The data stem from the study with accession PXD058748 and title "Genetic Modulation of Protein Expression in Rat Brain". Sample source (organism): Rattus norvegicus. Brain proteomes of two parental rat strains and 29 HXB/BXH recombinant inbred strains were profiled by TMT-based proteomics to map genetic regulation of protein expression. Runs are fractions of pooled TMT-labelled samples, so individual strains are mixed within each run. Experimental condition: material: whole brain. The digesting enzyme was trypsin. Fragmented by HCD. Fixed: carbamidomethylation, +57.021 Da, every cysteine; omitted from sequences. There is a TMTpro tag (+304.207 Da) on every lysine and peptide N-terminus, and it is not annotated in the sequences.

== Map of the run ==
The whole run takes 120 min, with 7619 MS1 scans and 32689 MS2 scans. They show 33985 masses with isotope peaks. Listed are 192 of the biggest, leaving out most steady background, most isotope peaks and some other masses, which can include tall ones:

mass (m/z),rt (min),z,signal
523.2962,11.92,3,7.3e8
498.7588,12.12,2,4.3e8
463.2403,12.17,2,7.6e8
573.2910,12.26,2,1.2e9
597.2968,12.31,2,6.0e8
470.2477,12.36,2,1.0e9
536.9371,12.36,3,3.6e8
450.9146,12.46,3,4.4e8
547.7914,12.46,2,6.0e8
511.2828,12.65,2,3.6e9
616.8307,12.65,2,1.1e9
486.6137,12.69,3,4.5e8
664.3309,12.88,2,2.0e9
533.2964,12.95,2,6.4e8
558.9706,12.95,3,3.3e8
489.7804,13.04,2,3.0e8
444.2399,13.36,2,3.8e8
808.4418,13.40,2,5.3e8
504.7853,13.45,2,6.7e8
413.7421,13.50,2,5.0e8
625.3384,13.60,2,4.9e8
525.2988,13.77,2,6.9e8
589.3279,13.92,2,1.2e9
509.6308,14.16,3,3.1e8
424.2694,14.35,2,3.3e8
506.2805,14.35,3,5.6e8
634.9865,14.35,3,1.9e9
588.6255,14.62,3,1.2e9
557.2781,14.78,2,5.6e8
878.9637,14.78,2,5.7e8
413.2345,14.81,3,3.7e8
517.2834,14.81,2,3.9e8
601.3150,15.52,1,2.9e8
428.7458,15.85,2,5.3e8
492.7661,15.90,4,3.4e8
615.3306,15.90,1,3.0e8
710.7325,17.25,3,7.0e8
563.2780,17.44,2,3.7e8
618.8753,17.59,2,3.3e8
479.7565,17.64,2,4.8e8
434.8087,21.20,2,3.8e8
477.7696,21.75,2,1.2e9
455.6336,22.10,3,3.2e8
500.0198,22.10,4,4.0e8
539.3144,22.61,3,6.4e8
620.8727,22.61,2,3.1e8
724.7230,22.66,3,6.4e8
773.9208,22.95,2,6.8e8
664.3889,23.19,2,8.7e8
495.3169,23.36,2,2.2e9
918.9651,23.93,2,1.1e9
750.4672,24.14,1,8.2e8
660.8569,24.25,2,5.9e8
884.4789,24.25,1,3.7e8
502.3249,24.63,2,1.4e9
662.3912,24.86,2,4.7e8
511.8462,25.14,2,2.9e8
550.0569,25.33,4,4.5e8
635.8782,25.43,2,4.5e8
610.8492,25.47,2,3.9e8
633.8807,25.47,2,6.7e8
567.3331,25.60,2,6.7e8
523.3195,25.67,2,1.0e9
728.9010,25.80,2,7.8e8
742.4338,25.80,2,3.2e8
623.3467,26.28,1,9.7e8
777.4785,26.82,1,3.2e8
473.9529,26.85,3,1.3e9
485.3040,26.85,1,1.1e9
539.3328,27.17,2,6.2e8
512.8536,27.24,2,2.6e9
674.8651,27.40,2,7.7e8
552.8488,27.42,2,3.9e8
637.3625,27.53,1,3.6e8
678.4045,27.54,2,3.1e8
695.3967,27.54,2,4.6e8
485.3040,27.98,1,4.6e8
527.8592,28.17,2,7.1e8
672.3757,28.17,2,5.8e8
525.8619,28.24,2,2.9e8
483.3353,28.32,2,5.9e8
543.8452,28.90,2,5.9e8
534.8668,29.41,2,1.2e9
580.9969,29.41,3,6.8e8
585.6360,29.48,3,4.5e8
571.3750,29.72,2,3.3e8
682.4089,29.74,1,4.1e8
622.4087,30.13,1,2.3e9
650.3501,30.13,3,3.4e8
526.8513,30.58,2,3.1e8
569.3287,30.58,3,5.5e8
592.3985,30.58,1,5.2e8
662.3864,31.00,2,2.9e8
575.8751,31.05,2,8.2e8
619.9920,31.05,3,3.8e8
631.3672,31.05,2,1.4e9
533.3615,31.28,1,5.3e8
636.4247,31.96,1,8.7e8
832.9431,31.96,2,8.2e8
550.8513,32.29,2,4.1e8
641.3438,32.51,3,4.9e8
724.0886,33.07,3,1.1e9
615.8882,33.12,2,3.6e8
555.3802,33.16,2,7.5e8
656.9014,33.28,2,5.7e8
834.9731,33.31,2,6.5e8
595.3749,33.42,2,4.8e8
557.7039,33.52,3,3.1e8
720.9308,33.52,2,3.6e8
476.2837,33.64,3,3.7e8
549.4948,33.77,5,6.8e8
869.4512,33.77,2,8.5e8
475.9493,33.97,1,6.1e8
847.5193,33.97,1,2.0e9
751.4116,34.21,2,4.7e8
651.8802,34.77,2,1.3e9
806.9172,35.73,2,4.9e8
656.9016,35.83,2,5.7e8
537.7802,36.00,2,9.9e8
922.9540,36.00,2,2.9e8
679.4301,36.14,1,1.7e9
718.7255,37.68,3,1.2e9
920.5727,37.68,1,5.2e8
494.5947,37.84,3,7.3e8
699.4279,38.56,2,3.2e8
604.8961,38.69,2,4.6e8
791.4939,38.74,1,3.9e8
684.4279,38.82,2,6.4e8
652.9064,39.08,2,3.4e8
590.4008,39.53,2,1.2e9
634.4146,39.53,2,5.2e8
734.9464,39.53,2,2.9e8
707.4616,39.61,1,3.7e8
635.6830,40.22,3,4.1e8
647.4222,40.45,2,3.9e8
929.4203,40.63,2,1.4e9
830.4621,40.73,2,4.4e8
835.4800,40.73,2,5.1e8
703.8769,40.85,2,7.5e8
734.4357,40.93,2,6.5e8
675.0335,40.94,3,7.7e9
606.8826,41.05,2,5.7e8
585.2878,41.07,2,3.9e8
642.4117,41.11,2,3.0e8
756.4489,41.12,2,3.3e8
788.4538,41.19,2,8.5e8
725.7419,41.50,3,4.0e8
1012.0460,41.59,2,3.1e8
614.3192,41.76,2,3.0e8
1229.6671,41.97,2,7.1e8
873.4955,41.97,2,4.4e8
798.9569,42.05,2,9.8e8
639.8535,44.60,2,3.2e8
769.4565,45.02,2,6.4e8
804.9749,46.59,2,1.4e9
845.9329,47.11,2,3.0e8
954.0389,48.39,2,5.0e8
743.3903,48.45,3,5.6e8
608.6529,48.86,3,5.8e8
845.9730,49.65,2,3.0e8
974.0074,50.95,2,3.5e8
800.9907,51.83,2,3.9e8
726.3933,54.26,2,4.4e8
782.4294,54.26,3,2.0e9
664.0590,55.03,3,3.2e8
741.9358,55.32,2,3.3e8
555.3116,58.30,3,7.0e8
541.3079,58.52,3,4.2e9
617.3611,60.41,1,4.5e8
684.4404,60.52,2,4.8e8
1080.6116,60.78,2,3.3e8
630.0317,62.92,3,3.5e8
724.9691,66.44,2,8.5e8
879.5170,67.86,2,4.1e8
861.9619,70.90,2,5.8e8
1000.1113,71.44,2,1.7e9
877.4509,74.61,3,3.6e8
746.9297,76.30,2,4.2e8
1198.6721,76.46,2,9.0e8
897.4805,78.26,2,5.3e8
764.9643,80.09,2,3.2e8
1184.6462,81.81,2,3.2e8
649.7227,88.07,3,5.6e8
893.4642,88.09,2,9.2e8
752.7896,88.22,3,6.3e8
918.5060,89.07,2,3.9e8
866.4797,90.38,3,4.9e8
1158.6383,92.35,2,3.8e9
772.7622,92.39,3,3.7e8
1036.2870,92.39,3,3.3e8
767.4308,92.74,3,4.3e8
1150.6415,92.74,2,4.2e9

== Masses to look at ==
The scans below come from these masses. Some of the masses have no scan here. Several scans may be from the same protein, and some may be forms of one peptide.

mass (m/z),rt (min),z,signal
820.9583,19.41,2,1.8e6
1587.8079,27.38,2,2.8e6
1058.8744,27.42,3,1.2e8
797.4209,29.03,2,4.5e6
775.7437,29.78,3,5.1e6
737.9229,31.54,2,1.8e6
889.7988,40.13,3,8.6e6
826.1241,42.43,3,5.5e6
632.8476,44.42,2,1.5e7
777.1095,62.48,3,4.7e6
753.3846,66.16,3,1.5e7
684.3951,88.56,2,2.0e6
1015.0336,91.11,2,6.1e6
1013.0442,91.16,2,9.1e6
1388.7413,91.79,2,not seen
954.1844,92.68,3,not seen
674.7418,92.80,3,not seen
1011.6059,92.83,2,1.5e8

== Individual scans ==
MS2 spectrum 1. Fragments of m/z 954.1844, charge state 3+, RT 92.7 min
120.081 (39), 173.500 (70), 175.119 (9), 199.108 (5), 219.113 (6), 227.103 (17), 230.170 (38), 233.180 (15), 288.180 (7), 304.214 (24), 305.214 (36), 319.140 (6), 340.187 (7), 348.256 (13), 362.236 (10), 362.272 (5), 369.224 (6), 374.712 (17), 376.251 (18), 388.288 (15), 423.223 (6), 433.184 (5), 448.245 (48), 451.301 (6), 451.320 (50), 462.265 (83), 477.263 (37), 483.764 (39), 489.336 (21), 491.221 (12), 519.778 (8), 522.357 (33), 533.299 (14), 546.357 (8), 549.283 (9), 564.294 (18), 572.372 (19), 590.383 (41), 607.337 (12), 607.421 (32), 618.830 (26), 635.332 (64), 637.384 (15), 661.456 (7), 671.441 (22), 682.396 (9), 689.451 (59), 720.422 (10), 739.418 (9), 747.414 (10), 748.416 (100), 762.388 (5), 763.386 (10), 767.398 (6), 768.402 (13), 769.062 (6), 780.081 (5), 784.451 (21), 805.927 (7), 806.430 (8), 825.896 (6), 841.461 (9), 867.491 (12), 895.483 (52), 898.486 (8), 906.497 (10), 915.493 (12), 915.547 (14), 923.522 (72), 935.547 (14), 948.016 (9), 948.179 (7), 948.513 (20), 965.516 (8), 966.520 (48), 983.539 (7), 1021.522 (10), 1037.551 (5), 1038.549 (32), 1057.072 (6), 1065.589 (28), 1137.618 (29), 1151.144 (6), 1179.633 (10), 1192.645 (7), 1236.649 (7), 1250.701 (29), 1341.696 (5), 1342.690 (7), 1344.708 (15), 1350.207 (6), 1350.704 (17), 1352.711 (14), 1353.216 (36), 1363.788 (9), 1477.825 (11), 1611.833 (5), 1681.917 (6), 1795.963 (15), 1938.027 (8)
Matches: {"GDSALFAVNGFNILVDGGSDRK": 0.99}
Source protein: Microtubule-associated protein 1A (Map1a, P34926)
Identified fragments:
748.416	b5
462.265	y6^2+
923.522	y6
635.332	b4
895.483	b6
451.320	y1
966.520	b7
120.081	immonium F
477.263	b2
305.214	intact tag
1038.549	y7
607.421	y2
1137.618	y8
1250.701	y9
1065.589	b8
304.214	y2^2+
948.513	prec-NH3^3+
564.294	b3
1795.963	y14
607.337	a4
867.491	a6
1477.825	y11
906.497	y6-NH3
1179.633	b9
1021.522	y7-NH3
720.422	a5
362.236	b1
841.461	y13^2+
1363.788	y10
682.396	y10^2+
739.418	y11^2+
948.016	y15^2+
519.778	y7^2+
1938.027	b16
898.486	y14^2+
1192.645	y20^2+
948.179	prec-H2O^3+
983.539	y16^2+
1236.649	b10
1057.072	y17^2+
319.140	NGF internal
219.113	FA internal
1681.917	y13
433.184	NGFN internal

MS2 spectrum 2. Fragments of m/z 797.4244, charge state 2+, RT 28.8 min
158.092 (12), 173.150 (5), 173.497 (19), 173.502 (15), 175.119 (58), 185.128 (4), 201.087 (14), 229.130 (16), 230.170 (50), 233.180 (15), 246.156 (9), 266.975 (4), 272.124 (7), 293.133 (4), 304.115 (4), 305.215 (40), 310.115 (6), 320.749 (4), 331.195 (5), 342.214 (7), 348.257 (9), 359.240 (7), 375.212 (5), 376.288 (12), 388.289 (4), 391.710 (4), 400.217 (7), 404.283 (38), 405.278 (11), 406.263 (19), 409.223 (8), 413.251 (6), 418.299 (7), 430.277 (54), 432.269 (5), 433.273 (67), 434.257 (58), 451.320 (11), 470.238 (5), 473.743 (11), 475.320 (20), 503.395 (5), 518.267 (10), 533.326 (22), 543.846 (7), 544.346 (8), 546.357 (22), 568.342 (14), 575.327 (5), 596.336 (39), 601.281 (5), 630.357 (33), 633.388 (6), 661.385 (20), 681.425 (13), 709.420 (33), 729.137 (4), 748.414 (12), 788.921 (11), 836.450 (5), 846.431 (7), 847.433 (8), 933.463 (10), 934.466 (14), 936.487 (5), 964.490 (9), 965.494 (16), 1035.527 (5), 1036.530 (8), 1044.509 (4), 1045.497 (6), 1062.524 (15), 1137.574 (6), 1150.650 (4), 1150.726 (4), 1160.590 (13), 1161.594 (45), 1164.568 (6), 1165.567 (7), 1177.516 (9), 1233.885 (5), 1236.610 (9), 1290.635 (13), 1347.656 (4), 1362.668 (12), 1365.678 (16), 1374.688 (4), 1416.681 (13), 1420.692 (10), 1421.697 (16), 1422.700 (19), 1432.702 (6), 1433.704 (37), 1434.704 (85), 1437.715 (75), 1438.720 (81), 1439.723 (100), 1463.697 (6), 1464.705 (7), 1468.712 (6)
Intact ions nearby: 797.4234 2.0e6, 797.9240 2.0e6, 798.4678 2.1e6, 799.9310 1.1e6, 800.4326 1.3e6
Matches: {"EVQSSEAEALAR": 0.99}
Source protein: DIRAS family GTPase 2 (Diras2, A0A8I5ZKR8)
Identified fragments:
175.119	y1
434.257	b1
430.277	y4
305.215	intact tag
630.357	y6
533.326	b2
661.385	b3
406.263	a1
229.130	y2-NH3
1160.590	y11
748.414	b4
158.092	y1-NH3
933.463	y9
964.490	b6
246.156	y2
1165.567	b8 M+1
359.240	y3
846.431	y8
342.214	y3-NH3
272.124	AEA internal
1164.568	b8
633.388	a3
413.251	y4-NH3
1035.527	b7
304.115	SSE internal

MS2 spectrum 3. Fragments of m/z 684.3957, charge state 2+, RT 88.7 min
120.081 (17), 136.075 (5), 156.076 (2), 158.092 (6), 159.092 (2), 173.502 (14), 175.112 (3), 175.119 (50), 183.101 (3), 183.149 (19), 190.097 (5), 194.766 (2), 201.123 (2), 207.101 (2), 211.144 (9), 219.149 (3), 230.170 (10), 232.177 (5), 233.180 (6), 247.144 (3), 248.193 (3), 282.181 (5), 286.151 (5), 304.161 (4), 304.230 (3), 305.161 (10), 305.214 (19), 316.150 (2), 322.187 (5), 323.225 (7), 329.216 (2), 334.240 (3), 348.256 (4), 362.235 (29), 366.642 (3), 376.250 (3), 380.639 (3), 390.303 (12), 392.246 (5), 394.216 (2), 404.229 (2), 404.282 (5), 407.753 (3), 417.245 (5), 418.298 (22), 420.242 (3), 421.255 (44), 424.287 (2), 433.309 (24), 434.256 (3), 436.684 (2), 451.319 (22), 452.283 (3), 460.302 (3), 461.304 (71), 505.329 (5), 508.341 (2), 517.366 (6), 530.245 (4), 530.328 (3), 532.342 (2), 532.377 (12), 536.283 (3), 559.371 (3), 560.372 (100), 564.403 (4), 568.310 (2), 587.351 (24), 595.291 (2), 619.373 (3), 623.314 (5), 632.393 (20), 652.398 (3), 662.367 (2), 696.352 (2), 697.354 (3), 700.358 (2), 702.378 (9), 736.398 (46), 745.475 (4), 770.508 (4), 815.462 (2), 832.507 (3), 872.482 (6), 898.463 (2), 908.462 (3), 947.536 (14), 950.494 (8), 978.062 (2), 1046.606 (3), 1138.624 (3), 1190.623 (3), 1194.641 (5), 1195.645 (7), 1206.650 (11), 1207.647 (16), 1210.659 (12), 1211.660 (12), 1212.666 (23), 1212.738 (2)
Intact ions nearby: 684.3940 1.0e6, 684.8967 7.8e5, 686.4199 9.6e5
Matches: {"IVDISDVFR": 0.99}
Source protein: Aspartate--tRNA ligase, mitochondrial (Dars2, Q3KRD0)
Identified fragments:
175.119	y1
736.398	y6
421.255	y3
418.298	b1
632.393	b3
305.214	intact tag
120.081	immonium F
947.536	b6
390.303	a1
305.161	y2-NH3
950.494	y8
158.092	y1-NH3
517.366	b2
322.187	y2
623.314	y5
745.475	b4
832.507	b5
1046.606	b7
536.283	y4
404.229	y3-NH3
316.150	DIS internal

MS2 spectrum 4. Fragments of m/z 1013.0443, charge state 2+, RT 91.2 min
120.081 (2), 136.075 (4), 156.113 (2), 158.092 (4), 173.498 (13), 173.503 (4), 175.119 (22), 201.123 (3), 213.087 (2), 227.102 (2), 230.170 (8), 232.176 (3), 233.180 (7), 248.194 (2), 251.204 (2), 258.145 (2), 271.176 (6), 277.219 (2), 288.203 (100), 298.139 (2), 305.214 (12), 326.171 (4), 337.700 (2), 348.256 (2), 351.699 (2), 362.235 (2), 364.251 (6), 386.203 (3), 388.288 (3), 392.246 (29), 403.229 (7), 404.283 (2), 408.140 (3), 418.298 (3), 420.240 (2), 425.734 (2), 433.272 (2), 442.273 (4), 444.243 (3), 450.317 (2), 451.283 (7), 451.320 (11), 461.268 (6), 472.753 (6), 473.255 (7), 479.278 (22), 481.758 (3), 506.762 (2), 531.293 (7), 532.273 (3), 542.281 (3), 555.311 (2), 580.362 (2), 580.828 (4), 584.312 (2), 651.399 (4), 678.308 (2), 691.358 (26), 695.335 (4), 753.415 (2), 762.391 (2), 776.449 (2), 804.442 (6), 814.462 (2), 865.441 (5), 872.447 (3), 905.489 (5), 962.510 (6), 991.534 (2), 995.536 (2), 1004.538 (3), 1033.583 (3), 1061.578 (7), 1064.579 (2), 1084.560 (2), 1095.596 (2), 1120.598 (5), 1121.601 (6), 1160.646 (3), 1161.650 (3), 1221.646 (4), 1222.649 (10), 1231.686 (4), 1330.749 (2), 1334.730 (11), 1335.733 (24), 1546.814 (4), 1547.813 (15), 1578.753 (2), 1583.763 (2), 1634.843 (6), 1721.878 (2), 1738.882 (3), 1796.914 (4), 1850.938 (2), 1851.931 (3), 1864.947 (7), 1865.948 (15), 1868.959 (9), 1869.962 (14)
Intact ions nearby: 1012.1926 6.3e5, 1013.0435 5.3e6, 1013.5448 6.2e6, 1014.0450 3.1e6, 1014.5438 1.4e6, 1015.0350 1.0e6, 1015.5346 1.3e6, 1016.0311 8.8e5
Matches: {"SSPDLTGVVAVYEDLR": 0.99}
Source protein: Target of myb1 homolog (Chicken), isoform CRA_a (Tom1, A6JY95)
Identified fragments:
288.203	y2
392.246	b1
691.358	b4
479.278	b2
175.119	y1
305.214	intact tag
1334.730	y12
403.229	y3
451.283	a2
1061.578	b8
962.510	b7
364.251	a1
804.442	b5
461.268	b2-H2O
271.176	y2-NH3
1121.601	y10 M+1
905.489	b6
1120.598	y10
865.441	y7
1546.814	y14
136.075	immonium Y
1231.686	b10
158.092	y1-NH3
1221.646	y11
326.171	PDL internal
695.335	y5
386.203	y3-NH3
1004.538	prec-NH3^2+
1033.583	a8
1161.650	b9 M+1
1160.646	b9
532.273	y4
408.140	YED internal
1330.749	b11
213.087	PD internal
776.449	a5
678.308	y5-NH3
258.145	TGV internal

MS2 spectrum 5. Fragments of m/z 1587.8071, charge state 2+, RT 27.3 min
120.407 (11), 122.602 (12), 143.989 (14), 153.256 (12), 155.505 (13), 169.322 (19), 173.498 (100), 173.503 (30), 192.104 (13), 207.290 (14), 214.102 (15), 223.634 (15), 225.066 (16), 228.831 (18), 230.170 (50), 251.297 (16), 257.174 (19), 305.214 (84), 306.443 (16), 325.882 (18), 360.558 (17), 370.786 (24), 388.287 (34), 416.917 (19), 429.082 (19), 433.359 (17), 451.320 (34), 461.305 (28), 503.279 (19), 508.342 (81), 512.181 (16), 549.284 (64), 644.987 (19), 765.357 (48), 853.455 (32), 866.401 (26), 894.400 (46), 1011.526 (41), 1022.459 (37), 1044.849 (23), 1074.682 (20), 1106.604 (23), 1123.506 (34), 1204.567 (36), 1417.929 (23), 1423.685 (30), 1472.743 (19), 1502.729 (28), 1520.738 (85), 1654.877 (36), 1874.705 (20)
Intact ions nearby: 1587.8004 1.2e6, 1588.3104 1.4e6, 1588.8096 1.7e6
Matches: {"EDSEEQTVKPGPEEGTSEEGK": 0.99}
Source protein: Microtubule-associated protein 1A (Map1a, P34926)
Identified fragments:
1520.738	y12
305.214	intact tag
508.342	y2
549.284	b2
765.357	b4
894.400	b5
1011.526	y7
1022.459	b6
1654.877	b9
1204.567	b8-H2O
451.320	y1
1123.506	b7
853.455	y5
1423.685	y11
1502.729	y12-H2O
866.401	a5

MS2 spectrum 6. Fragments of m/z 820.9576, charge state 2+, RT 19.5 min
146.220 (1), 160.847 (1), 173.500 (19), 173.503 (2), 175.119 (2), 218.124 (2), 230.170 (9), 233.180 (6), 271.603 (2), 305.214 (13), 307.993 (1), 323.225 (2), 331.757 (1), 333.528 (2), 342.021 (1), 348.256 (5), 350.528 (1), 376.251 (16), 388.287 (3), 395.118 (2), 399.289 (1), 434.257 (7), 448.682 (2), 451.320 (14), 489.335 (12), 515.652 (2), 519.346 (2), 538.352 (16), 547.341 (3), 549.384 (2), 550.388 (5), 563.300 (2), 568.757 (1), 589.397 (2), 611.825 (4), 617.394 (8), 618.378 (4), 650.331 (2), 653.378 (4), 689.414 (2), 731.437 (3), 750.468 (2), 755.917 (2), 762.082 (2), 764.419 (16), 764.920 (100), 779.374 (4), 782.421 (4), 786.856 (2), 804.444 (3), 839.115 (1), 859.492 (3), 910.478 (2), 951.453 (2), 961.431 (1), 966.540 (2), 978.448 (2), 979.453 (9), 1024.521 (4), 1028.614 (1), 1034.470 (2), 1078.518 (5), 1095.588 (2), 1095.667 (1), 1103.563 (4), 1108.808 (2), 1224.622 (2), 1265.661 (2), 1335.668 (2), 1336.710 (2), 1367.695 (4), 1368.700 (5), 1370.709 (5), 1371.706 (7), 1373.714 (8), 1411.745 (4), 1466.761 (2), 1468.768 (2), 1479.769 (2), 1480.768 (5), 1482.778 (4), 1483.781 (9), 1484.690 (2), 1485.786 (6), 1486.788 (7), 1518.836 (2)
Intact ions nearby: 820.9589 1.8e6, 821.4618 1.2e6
Matches: {"ALQNQEDSK": 0.99}
Source protein: G-patch domain and KOW motifs-containing protein (Gpkow, G3V8Z3)
Identified fragments:
538.352	y2
376.251	b1
451.320	y1
305.214	intact tag
489.335	b2
617.394	b3
348.256	a1
653.378	y3
1024.521	y6
782.421	y4
1103.563	b7
731.437	b4
859.492	b5
910.478	y5
1265.661	y8
589.397	a3

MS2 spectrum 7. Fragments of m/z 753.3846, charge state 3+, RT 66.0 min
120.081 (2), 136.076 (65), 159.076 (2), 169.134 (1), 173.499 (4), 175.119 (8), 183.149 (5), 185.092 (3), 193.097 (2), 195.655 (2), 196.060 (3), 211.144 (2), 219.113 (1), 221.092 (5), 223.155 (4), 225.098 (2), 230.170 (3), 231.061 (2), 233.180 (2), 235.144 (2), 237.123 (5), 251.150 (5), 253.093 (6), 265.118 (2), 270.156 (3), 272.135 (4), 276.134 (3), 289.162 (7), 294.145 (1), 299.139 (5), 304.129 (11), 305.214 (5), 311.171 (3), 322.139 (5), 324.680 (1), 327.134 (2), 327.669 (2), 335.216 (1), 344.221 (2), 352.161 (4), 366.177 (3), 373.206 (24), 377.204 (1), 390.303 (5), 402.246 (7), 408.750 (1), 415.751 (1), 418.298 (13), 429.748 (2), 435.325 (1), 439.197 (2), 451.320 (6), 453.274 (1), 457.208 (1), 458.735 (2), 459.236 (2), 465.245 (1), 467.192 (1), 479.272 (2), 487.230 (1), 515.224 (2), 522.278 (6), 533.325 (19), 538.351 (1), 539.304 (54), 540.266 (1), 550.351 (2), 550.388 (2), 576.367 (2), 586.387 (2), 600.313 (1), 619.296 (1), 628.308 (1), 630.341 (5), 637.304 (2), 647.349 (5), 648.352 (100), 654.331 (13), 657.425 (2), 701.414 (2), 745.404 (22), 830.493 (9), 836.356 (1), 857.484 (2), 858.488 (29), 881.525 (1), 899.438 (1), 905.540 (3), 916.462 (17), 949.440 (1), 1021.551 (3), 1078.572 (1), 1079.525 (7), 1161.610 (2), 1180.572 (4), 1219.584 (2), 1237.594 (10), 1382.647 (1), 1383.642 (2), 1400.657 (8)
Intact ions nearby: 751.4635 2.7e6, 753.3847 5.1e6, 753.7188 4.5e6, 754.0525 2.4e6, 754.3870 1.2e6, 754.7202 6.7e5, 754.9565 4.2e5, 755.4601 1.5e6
Matches: {"IDDPIYGTYYVDHINR": 0.99}
Source protein: Membrane-associated guanylate kinase, WW and PDZ domain-containing protein 2 (Magi2, O88382)
Identified fragments:
648.352	b3
136.076	immonium Y
539.304	y4
858.488	b5
745.404	b4
533.325	b2
916.462	y7
418.298	b1
654.331	y5
304.129	YGT-H2O internal
1237.594	y10
830.493	a5
175.119	y1
1400.657	y11
289.162	y2
1079.525	y8
402.246	y3
522.278	y4-NH3
253.093	DH internal
390.303	a1
183.149	PI-CO internal
221.092	YG internal
305.214	intact tag
237.123	TY-CO internal
322.139	YGT internal
251.150	HI internal
299.139	YY-CO internal
630.341	b3-H2O
1180.572	y9
352.161	VDH internal
272.135	y2-NH3
223.155	HI-CO internal
366.177	DHI internal
270.156	y4^2+
1021.551	b6
231.061	DD internal
515.224	YVDH internal
1219.584	y10-H2O
327.669	y5^2+
1383.642	y11-NH3
459.236	y7^2+ M+1
1161.610	b8-H2O
637.304	y5-NH3
458.735	y7^2+
327.134	YY internal
159.076	GT internal
225.098	DH-CO internal
211.144	PI internal
265.118	TY internal
193.097	YG-CO internal
1382.647	y11-H2O
540.266	y8^2+
1078.572	b7
465.245	VDHI internal
899.438	y7-NH3
619.296	y10^2+
377.204	y6^2+

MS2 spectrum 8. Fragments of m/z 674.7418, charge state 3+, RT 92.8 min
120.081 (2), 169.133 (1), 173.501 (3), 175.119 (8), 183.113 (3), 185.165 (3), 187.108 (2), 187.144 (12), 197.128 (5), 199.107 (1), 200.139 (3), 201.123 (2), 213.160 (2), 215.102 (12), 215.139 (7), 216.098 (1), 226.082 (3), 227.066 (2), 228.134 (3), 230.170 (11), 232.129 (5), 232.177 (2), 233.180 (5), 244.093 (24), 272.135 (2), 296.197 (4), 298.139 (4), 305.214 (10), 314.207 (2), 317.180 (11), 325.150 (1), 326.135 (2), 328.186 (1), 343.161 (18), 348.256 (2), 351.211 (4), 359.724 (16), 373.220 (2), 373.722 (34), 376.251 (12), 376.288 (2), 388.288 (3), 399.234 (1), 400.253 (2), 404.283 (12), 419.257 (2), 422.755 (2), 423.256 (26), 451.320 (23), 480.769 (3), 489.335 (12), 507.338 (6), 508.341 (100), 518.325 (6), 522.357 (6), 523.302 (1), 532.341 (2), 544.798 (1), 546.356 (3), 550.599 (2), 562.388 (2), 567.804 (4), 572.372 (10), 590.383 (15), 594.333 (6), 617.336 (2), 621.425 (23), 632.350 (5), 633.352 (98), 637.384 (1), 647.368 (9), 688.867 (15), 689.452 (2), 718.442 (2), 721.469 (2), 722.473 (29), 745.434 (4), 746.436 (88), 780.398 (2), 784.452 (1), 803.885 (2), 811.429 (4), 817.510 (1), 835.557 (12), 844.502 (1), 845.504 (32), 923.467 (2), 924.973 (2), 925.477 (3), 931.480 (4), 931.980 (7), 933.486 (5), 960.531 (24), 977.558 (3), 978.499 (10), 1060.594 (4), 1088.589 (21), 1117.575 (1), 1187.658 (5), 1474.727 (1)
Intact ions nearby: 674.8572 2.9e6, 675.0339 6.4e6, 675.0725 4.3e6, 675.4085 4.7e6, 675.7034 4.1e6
Matches: {"VNDIVDQVITIGK": 0.99}
Source protein: Glutamate receptor 2 (Gria2, P19491)
Identified fragments:
508.341	y2
633.352	b3
746.436	b4
845.504	b5
722.473	y4
244.093	DQ internal
960.531	b6
621.425	y3
451.320	y1
1088.589	b7
343.161	NDI internal
835.557	y5
187.144	IT-CO internal
404.283	b1
215.102	VD internal
305.214	intact tag
215.139	IT internal
518.325	b2
197.128	IT-H2O internal
1187.658	b8
296.197	VIT-H2O internal
1060.594	a7
228.134	QV internal
185.165	IV-CO internal
200.139	QV-CO internal
718.442	a4
376.288	a1
187.108	VD-CO internal
213.160	IV internal
314.207	VIT internal
817.510	a5
328.186	DIV internal
216.098	DQ-CO internal
Probably mixed in: NLDIERPTYTNLNR, charge 3, m/z 675.03; its peaks: y1 175.119, b2 532.341, y5 617.336, b3 647.368, y6 780.398, y8 978.499

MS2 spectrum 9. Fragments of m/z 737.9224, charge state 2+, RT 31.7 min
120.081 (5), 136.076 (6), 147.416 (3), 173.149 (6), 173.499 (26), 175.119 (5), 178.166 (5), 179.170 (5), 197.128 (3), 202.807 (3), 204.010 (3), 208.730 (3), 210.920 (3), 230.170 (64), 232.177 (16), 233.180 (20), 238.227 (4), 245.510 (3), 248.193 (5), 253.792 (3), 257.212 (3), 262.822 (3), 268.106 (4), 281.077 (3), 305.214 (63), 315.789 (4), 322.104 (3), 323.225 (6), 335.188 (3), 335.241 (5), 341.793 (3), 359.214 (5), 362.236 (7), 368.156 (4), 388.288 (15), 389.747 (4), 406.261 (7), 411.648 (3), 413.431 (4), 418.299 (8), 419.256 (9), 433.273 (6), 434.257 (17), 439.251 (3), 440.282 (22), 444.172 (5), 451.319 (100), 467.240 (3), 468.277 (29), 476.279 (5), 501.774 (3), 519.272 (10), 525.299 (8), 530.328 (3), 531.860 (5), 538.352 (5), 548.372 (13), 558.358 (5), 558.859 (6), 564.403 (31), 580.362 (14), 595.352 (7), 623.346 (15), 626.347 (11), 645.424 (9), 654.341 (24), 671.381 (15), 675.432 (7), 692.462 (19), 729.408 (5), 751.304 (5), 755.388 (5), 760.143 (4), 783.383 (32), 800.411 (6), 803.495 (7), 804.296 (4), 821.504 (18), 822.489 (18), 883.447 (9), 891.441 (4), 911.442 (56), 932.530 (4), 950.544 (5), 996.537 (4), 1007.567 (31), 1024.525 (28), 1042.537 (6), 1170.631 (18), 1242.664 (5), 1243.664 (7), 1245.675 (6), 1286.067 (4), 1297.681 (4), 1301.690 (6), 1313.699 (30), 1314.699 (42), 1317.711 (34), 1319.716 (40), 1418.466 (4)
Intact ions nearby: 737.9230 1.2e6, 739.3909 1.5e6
Matches: {"YGEEQLK": 0.99}
Source protein: FCH and mu domain containing endocytic adaptor 1 (Fcho1, D3ZIM5)
Identified fragments:
451.319	y1
305.214	intact tag
911.442	b5
783.383	b4
1007.567	y6
564.403	y2
468.277	b1
1024.525	b6
654.341	b3
440.282	a1
692.462	y3
821.504	y4
626.347	a3
883.447	a5
525.299	b2
675.432	y3-NH3
803.495	y4-H2O
136.076	immonium Y
755.388	a4
729.408	prec-NH3^2+
444.172	GEEQ internal
950.544	y5
932.530	y5-H2O
996.537	a6

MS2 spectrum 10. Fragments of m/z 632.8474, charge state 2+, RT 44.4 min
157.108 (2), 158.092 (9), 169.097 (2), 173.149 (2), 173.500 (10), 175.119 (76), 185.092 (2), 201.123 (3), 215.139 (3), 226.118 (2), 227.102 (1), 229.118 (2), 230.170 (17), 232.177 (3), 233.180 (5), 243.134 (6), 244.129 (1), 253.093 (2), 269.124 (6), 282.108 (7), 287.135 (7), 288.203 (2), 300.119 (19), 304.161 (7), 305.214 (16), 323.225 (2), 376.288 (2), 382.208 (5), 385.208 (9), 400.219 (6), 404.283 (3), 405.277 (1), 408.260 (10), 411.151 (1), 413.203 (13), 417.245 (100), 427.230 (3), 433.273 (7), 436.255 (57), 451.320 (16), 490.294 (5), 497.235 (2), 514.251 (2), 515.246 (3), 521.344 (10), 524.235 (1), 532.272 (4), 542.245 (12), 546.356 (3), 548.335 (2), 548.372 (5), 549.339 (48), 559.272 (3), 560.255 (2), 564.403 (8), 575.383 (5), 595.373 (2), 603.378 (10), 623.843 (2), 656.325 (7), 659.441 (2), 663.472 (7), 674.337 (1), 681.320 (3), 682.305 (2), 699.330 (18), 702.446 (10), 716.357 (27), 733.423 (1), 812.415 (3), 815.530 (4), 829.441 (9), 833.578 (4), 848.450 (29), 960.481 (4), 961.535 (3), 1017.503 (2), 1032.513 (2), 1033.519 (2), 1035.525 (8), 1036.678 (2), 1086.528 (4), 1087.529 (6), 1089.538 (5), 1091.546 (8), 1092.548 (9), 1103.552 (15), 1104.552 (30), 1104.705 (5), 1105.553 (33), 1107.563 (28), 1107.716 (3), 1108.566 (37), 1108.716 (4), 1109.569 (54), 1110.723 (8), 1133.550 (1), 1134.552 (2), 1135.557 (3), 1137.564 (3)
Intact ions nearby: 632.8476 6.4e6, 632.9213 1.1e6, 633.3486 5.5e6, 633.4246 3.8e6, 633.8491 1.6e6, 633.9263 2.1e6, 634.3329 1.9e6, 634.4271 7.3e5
Matches: {"MIPSDLER": 0.99}
Source protein: Glutamate decarboxylase 2 (Gad2, Q05683)
Identified fragments:
417.245	y3
175.119	y1
436.255	b1
549.339	b2
848.450	b5
716.357	y6
300.119	PSD internal
699.330	y6-NH3
305.214	intact tag
413.203	IPSD internal
542.245	PSDLE internal
521.344	a2
408.260	a1
829.441	y7
158.092	y1-NH3
287.135	y2-NH3
304.161	y2
282.108	PSD-H2O internal
400.219	y3-NH3
243.134	LE internal
532.272	y4
961.535	b6
515.246	y4-NH3
215.139	LE-CO internal
201.123	DL-CO internal
812.415	y7-NH3
157.108	y1-H2O
623.843	prec-H2O^2+
185.092	PS internal
229.118	DL internal
733.423	b4

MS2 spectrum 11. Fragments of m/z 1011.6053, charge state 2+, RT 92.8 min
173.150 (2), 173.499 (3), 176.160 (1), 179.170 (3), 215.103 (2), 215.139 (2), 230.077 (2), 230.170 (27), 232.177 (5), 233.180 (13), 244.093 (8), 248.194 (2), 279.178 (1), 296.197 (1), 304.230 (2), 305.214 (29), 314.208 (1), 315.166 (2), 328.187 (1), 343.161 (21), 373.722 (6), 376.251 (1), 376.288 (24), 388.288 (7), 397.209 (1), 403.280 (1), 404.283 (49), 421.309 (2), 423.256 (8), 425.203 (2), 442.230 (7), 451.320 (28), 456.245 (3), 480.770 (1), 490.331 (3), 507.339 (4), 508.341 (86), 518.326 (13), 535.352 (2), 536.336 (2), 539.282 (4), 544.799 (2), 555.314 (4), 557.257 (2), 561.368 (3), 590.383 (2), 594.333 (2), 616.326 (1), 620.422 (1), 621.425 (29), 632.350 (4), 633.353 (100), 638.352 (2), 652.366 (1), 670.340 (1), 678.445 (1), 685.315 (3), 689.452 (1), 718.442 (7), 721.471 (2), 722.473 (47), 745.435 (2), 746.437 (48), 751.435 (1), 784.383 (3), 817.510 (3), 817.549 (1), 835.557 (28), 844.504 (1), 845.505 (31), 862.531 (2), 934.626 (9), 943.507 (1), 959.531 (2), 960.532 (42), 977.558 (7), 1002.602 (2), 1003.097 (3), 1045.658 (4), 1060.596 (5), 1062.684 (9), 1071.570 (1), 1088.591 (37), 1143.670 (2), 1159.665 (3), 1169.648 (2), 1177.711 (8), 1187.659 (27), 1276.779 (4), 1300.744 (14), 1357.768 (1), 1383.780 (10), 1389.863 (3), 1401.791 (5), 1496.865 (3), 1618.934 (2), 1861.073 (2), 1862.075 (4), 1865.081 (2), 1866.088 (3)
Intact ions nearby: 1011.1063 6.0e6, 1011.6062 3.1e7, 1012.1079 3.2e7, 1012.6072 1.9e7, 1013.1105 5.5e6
Same neutral mass as scan 8, at another charge and at about the same time. The peaks in common include scan 8's b6, b7, b8, y1, y2, y3, y4 and y5.
Matches: {"VNDIVDQVITIGK": 0.99}
Source protein: Glutamate receptor 2 (Gria2, P19491)
Identified fragments:
633.353	b3
508.341	y2
404.283	b1
746.437	b4
722.473	y4
960.532	b6
1088.591	b7
845.505	b5
621.425	y3
305.214	intact tag
451.320	y1
835.557	y5
1187.659	b8
376.288	a1
343.161	NDI internal
1300.744	b9
518.326	b2
1383.780	b10-H2O
1062.684	y7
934.626	y6
244.093	DQ internal
1177.711	y8
442.230	NDIV internal
718.442	a4
1401.791	b10
1060.596	a7
1045.658	y7-NH3
1276.779	y9
817.510	a5
1496.865	b11-H2O
1003.097	prec-NH3^2+
456.245	IVDQ internal
490.331	a2
1389.863	y10
1159.665	a8
230.077	ND internal
1169.648	b8-H2O
215.103	VD internal
1002.602	prec-H2O^2+
215.139	IT internal
1618.934	y12
943.507	b6-NH3
616.326	b3-NH3
817.549	y5-H2O
296.197	VIT-H2O internal
1071.570	b7-NH3
314.208	VIT internal
328.187	DIV internal

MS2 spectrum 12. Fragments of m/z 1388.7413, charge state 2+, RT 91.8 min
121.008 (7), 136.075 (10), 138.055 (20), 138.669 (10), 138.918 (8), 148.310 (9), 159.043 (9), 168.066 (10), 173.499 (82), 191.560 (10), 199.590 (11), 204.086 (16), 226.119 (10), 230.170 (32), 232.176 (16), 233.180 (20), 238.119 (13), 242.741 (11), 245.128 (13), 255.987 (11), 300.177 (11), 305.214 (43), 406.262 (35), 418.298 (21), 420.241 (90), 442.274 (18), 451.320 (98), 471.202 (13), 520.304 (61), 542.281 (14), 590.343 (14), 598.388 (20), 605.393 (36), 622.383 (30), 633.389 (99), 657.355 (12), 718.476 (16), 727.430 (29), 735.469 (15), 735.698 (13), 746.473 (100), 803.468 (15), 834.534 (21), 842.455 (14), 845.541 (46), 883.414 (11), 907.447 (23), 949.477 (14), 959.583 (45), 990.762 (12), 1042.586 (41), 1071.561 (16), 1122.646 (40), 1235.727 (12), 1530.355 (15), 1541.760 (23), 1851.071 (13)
Matches: {"TNLIVNYLPQNMTQDEFK": 0.99}
Source protein: ELAV-like protein (Elavl3, A0A8I6ATM0)
Identified fragments:
746.473	b4
633.389	b3
451.320	y1
520.304	b2
845.541	b5
959.583	b6
305.214	intact tag
1122.646	b7
605.393	a3
406.262	b1
727.430	y3
1541.760	y10
598.388	y2
718.476	a4
1071.561	y6
842.455	y4
471.202	PQNM internal
1235.727	b8
226.119	PQ internal
136.075	immonium Y

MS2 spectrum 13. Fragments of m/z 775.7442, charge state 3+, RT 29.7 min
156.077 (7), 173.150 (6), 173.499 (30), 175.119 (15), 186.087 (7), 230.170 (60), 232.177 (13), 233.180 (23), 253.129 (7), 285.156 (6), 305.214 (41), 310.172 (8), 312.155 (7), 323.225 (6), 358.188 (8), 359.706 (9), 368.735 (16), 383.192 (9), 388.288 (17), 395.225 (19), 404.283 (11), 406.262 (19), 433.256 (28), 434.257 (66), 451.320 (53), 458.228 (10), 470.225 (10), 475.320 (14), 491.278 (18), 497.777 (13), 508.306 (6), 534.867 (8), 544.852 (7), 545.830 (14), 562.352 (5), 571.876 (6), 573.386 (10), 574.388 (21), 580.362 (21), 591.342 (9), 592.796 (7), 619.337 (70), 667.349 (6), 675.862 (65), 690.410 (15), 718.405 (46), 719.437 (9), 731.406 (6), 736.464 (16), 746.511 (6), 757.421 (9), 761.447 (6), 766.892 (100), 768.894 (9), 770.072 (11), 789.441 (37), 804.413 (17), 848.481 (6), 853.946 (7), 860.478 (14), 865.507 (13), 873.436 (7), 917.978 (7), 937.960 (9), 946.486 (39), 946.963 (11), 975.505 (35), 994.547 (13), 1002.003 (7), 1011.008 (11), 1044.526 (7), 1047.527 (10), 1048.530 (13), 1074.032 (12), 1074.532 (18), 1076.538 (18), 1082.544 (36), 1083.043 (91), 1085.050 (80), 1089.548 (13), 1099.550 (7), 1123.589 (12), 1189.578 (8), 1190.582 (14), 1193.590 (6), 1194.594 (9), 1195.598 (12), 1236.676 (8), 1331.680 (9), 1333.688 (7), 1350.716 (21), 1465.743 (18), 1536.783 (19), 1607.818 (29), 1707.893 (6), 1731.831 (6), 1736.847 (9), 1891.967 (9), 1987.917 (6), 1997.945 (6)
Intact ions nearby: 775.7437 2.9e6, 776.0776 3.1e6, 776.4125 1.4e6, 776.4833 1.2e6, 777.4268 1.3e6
Matches: {"EGQVAADNLEEEREK": 0.99}
Source protein: Microtubule-associated protein 9 (Map9, D3ZAG3)
Identified fragments:
619.337	b3
434.257	b1
675.862	y8^2+
451.320	y1
718.405	b4
305.214	intact tag
946.486	y14^2+
789.441	b5
975.505	b7
1607.818	y11
433.256	y4^2+
1350.716	y8
580.362	y2
1536.783	y10
406.262	a1
1465.743	y9
491.278	b2
804.413	y11^2+
368.735	y3^2+
736.464	y3
690.410	a4
860.478	b6
994.547	y5
497.777	y5^2+
865.507	y4
1089.548	b8
1123.589	y6
770.072	prec-NH3^3+
591.342	a3
768.894	y10^2+
1891.967	y14
1331.680	b10
719.437	y3-NH3
937.960	b14^2+
1236.676	y7
186.087	GQ internal
853.946	y12^2+
917.978	y13^2+
1333.688	y8-NH3
873.436	b13^2+
667.349	y8-NH3^2+
848.481	y4-NH3
761.447	a5
285.156	GQV internal
562.352	y2-H2O

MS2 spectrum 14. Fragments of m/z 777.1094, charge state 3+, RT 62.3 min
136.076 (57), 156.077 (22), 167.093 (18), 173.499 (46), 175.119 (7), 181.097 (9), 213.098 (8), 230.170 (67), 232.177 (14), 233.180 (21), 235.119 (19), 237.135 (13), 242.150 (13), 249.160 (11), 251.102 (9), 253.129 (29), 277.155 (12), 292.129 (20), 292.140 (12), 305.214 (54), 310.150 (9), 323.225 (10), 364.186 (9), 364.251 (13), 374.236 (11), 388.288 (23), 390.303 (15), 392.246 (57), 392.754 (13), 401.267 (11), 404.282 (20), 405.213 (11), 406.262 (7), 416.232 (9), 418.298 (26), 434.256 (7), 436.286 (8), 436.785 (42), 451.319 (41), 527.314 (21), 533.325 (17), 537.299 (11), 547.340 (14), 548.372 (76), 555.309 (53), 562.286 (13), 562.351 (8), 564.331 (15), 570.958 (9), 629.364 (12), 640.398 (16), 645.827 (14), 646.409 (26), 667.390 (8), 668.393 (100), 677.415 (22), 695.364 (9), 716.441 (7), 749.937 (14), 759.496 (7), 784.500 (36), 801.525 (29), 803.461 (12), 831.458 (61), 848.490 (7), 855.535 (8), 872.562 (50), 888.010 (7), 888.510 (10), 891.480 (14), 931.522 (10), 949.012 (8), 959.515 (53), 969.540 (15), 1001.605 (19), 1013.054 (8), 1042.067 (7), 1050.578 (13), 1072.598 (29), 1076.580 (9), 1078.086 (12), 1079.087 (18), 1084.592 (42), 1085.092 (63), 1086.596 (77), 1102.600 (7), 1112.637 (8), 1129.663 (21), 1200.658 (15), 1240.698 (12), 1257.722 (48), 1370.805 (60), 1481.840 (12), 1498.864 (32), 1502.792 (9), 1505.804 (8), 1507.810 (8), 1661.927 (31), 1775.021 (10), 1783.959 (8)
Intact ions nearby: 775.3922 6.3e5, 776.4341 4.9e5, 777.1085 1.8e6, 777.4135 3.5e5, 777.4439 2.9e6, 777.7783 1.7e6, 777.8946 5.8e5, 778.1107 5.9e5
Matches: {"SYLYQLQQEAPRPK": 0.99}
Source protein: Chimaerin (Chn2, A6K0U4)
Identified fragments:
668.393	b3
548.372	y2
831.458	b4
1370.805	y9
392.246	b1
136.076	immonium Y
305.214	intact tag
959.515	b5
555.309	b2
872.562	y5
1257.722	y8
436.785	y5^2+
451.319	y1
784.500	y4-NH3
1498.864	y10
1661.927	y11
801.525	y4
1072.598	b6
1129.663	y7
527.314	a2
292.129	YQ internal
1001.605	y6
640.398	a3
1200.658	b7
969.540	y13^2+
891.480	b12^2+
749.937	y10^2+
242.150	QL internal
364.251	a1
392.754	y4-NH3^2+
803.461	a4
277.155	YL internal
1240.698	y8-NH3
629.364	y8^2+
1481.840	y10-NH3
405.213	LYQ internal
249.160	YL-CO internal
537.299	b2-H2O
401.267	y4^2+
1775.021	y12
888.510	y12^2+ M+1
931.522	a5
855.535	y5-NH3
1112.637	y7-NH3
888.010	y12^2+

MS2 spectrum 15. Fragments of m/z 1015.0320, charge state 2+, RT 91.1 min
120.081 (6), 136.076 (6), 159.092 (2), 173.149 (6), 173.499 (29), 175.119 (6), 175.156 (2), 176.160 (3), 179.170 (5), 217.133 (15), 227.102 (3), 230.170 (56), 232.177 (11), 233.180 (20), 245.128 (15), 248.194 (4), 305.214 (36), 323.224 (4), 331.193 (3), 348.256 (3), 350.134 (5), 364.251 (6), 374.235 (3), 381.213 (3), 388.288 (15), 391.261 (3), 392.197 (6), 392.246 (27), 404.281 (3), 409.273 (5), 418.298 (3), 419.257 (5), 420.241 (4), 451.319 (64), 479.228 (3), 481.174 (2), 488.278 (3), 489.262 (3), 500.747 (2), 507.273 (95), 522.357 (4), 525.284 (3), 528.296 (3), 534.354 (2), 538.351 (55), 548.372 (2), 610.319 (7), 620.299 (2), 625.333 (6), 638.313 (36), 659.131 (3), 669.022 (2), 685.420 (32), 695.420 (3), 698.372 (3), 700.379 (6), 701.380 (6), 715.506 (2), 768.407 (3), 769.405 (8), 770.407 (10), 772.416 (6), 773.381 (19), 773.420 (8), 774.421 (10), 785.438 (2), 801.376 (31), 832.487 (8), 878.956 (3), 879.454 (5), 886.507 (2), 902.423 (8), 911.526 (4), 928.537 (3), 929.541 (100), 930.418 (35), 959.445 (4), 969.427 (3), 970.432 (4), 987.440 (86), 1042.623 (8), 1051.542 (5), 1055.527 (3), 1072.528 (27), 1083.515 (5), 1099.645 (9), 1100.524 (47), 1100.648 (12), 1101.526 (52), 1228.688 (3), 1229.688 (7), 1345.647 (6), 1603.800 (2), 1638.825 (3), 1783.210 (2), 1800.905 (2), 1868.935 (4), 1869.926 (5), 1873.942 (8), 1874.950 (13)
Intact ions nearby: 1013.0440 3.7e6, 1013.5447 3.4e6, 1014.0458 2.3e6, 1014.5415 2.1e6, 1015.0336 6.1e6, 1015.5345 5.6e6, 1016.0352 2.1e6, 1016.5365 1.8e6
Matches: {"SDMYEGLPFFSK": 0.99}
Source protein: Calcium-independent phospholipase A2-gamma (Pnpla8, D3ZRC4)
Identified fragments:
929.541	y5
507.273	b2
987.440	b6
451.319	y1
538.351	y2
1101.526	b7 M+1
1100.524	b7
638.313	b3
305.214	intact tag
930.418	b5
685.420	y3
801.376	b4
392.246	b1
1072.528	a7
773.381	a4
217.133	PF-CO internal
245.128	PF internal
1100.648	y7 M+1
1099.645	y7
902.423	a5
832.487	y4
1042.623	y6
610.319	a3
392.197	PFF internal
136.076	immonium Y
120.081	immonium F
364.251	a1
350.134	YEG internal
911.526	y5-H2O
959.445	a6
489.262	b2-H2O
1228.688	y8
479.228	PFFS internal
969.427	b6-H2O
620.299	b3-H2O
481.174	MYEG internal

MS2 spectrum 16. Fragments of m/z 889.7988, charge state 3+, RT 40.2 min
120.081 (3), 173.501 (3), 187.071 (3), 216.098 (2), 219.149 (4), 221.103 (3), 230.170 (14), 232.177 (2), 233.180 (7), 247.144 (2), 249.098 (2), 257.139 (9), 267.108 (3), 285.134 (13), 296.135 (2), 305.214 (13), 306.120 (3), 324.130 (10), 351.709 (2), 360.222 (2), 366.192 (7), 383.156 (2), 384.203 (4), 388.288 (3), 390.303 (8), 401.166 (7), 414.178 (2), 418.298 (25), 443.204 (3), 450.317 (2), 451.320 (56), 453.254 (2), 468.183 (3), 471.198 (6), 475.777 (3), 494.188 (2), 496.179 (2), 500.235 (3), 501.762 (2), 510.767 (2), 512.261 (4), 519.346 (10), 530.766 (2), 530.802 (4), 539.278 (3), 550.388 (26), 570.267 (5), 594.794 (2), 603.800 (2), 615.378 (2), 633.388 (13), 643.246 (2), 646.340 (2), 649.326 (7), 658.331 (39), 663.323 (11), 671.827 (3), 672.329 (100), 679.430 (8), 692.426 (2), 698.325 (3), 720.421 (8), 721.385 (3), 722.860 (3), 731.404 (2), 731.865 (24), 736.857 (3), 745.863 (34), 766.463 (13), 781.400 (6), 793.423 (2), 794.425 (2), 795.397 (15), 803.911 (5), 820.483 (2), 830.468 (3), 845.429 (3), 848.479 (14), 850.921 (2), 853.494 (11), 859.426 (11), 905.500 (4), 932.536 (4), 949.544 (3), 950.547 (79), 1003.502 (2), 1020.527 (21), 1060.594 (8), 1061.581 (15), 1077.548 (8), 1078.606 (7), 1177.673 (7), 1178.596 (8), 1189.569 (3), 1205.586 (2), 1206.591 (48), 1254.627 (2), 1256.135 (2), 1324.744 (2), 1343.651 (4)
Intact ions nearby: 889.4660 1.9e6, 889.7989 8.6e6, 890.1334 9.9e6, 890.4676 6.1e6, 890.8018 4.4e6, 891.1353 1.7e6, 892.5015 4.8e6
Matches: {"LTNSQGDGEHFVQPSSEVK": 0.99}
Source protein: Cilia- and flagella-associated protein 36 (Cfap36, Q4V8E4)
Identified fragments:
672.329	b10^2+
950.547	y6
451.320	y1
1206.591	b9
745.863	b11^2+
550.388	y2
418.298	b1
1020.527	b7
1061.581	y7-NH3
795.397	b12^2+
848.479	b5
766.463	y4
305.214	intact tag
633.388	b3
285.134	HF internal
663.323	b10-H2O^2+
853.494	y5
859.426	b13^2+
324.130	GEH internal
519.346	b2
257.139	HF-CO internal
1077.548	b8
1060.594	y7-H2O
720.421	b4
679.430	y3
1178.596	a9
390.303	a1
401.166	PSSE internal
1177.673	y8
1078.606	y7
471.198	GEHF internal
512.261	HFVQ internal
932.536	y6-H2O
384.203	HFV internal
1343.651	b10
219.149	FV-CO internal
530.802	y7-H2O^2+
905.500	b6
500.235	PSSEV internal
1189.569	b9-NH3
187.071	GE internal
736.857	b11-H2O^2+
267.108	EH internal
475.777	y6^2+
830.468	b5-H2O
120.081	immonium F
306.120	GEH-H2O internal
1324.744	y9
1003.502	b7-NH3
731.404	y10^2+
820.483	a5
850.921	b13-NH3^2+
216.098	TN internal
247.144	FV internal
414.178	EHF internal
692.426	a4
249.098	EH-H2O internal
615.378	b3-H2O

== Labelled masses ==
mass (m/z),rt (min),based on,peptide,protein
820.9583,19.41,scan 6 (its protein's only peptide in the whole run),ALQNQEDSK,Gpkow (rests on one peptide)
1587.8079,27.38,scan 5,EDSEEQTVKPGPEEGTSEEGK,Map1a
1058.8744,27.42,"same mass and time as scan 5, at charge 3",EDSEEQTVKPGPEEGTSEEGK,Map1a
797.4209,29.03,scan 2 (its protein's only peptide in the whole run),EVQSSEAEALAR,Diras2 (rests on one peptide)
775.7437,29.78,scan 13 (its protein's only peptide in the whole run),EGQVAADNLEEEREK,Map9 (rests on one peptide)
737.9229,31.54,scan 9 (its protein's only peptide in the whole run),YGEEQLK,Fcho1 (rests on one peptide)
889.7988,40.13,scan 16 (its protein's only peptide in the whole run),LTNSQGDGEHFVQPSSEVK,Cfap36 (rests on one peptide)
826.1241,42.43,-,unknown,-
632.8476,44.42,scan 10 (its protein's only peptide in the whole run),MIPSDLER,Gad2 (rests on one peptide)
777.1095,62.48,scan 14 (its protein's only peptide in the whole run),SYLYQLQQEAPRPK,Chn2 (rests on one peptide)
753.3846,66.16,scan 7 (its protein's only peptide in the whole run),IDDPIYGTYYVDHINR,Magi2 (rests on one peptide)
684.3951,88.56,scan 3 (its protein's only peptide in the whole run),IVDISDVFR,Dars2 (rests on one peptide)
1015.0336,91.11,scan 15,SDMYEGLPFFSK,Pnpla8
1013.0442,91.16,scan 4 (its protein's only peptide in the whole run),SSPDLTGVVAVYEDLR,Tom1 (rests on one peptide)
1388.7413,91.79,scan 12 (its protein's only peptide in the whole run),TNLIVNYLPQNMTQDEFK,Elavl3 (rests on one peptide)
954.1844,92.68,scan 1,GDSALFAVNGFNILVDGGSDRK,Map1a
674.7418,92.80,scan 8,VNDIVDQVITIGK,Gria2
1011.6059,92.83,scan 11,VNDIVDQVITIGK,Gria2

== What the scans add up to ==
- Scans 1 and 5: 2 peptides of Microtubule-associated protein 1A (Map1a, P34926). These scans cover residues 48-69 and 1035-1055 of its 2774 residues.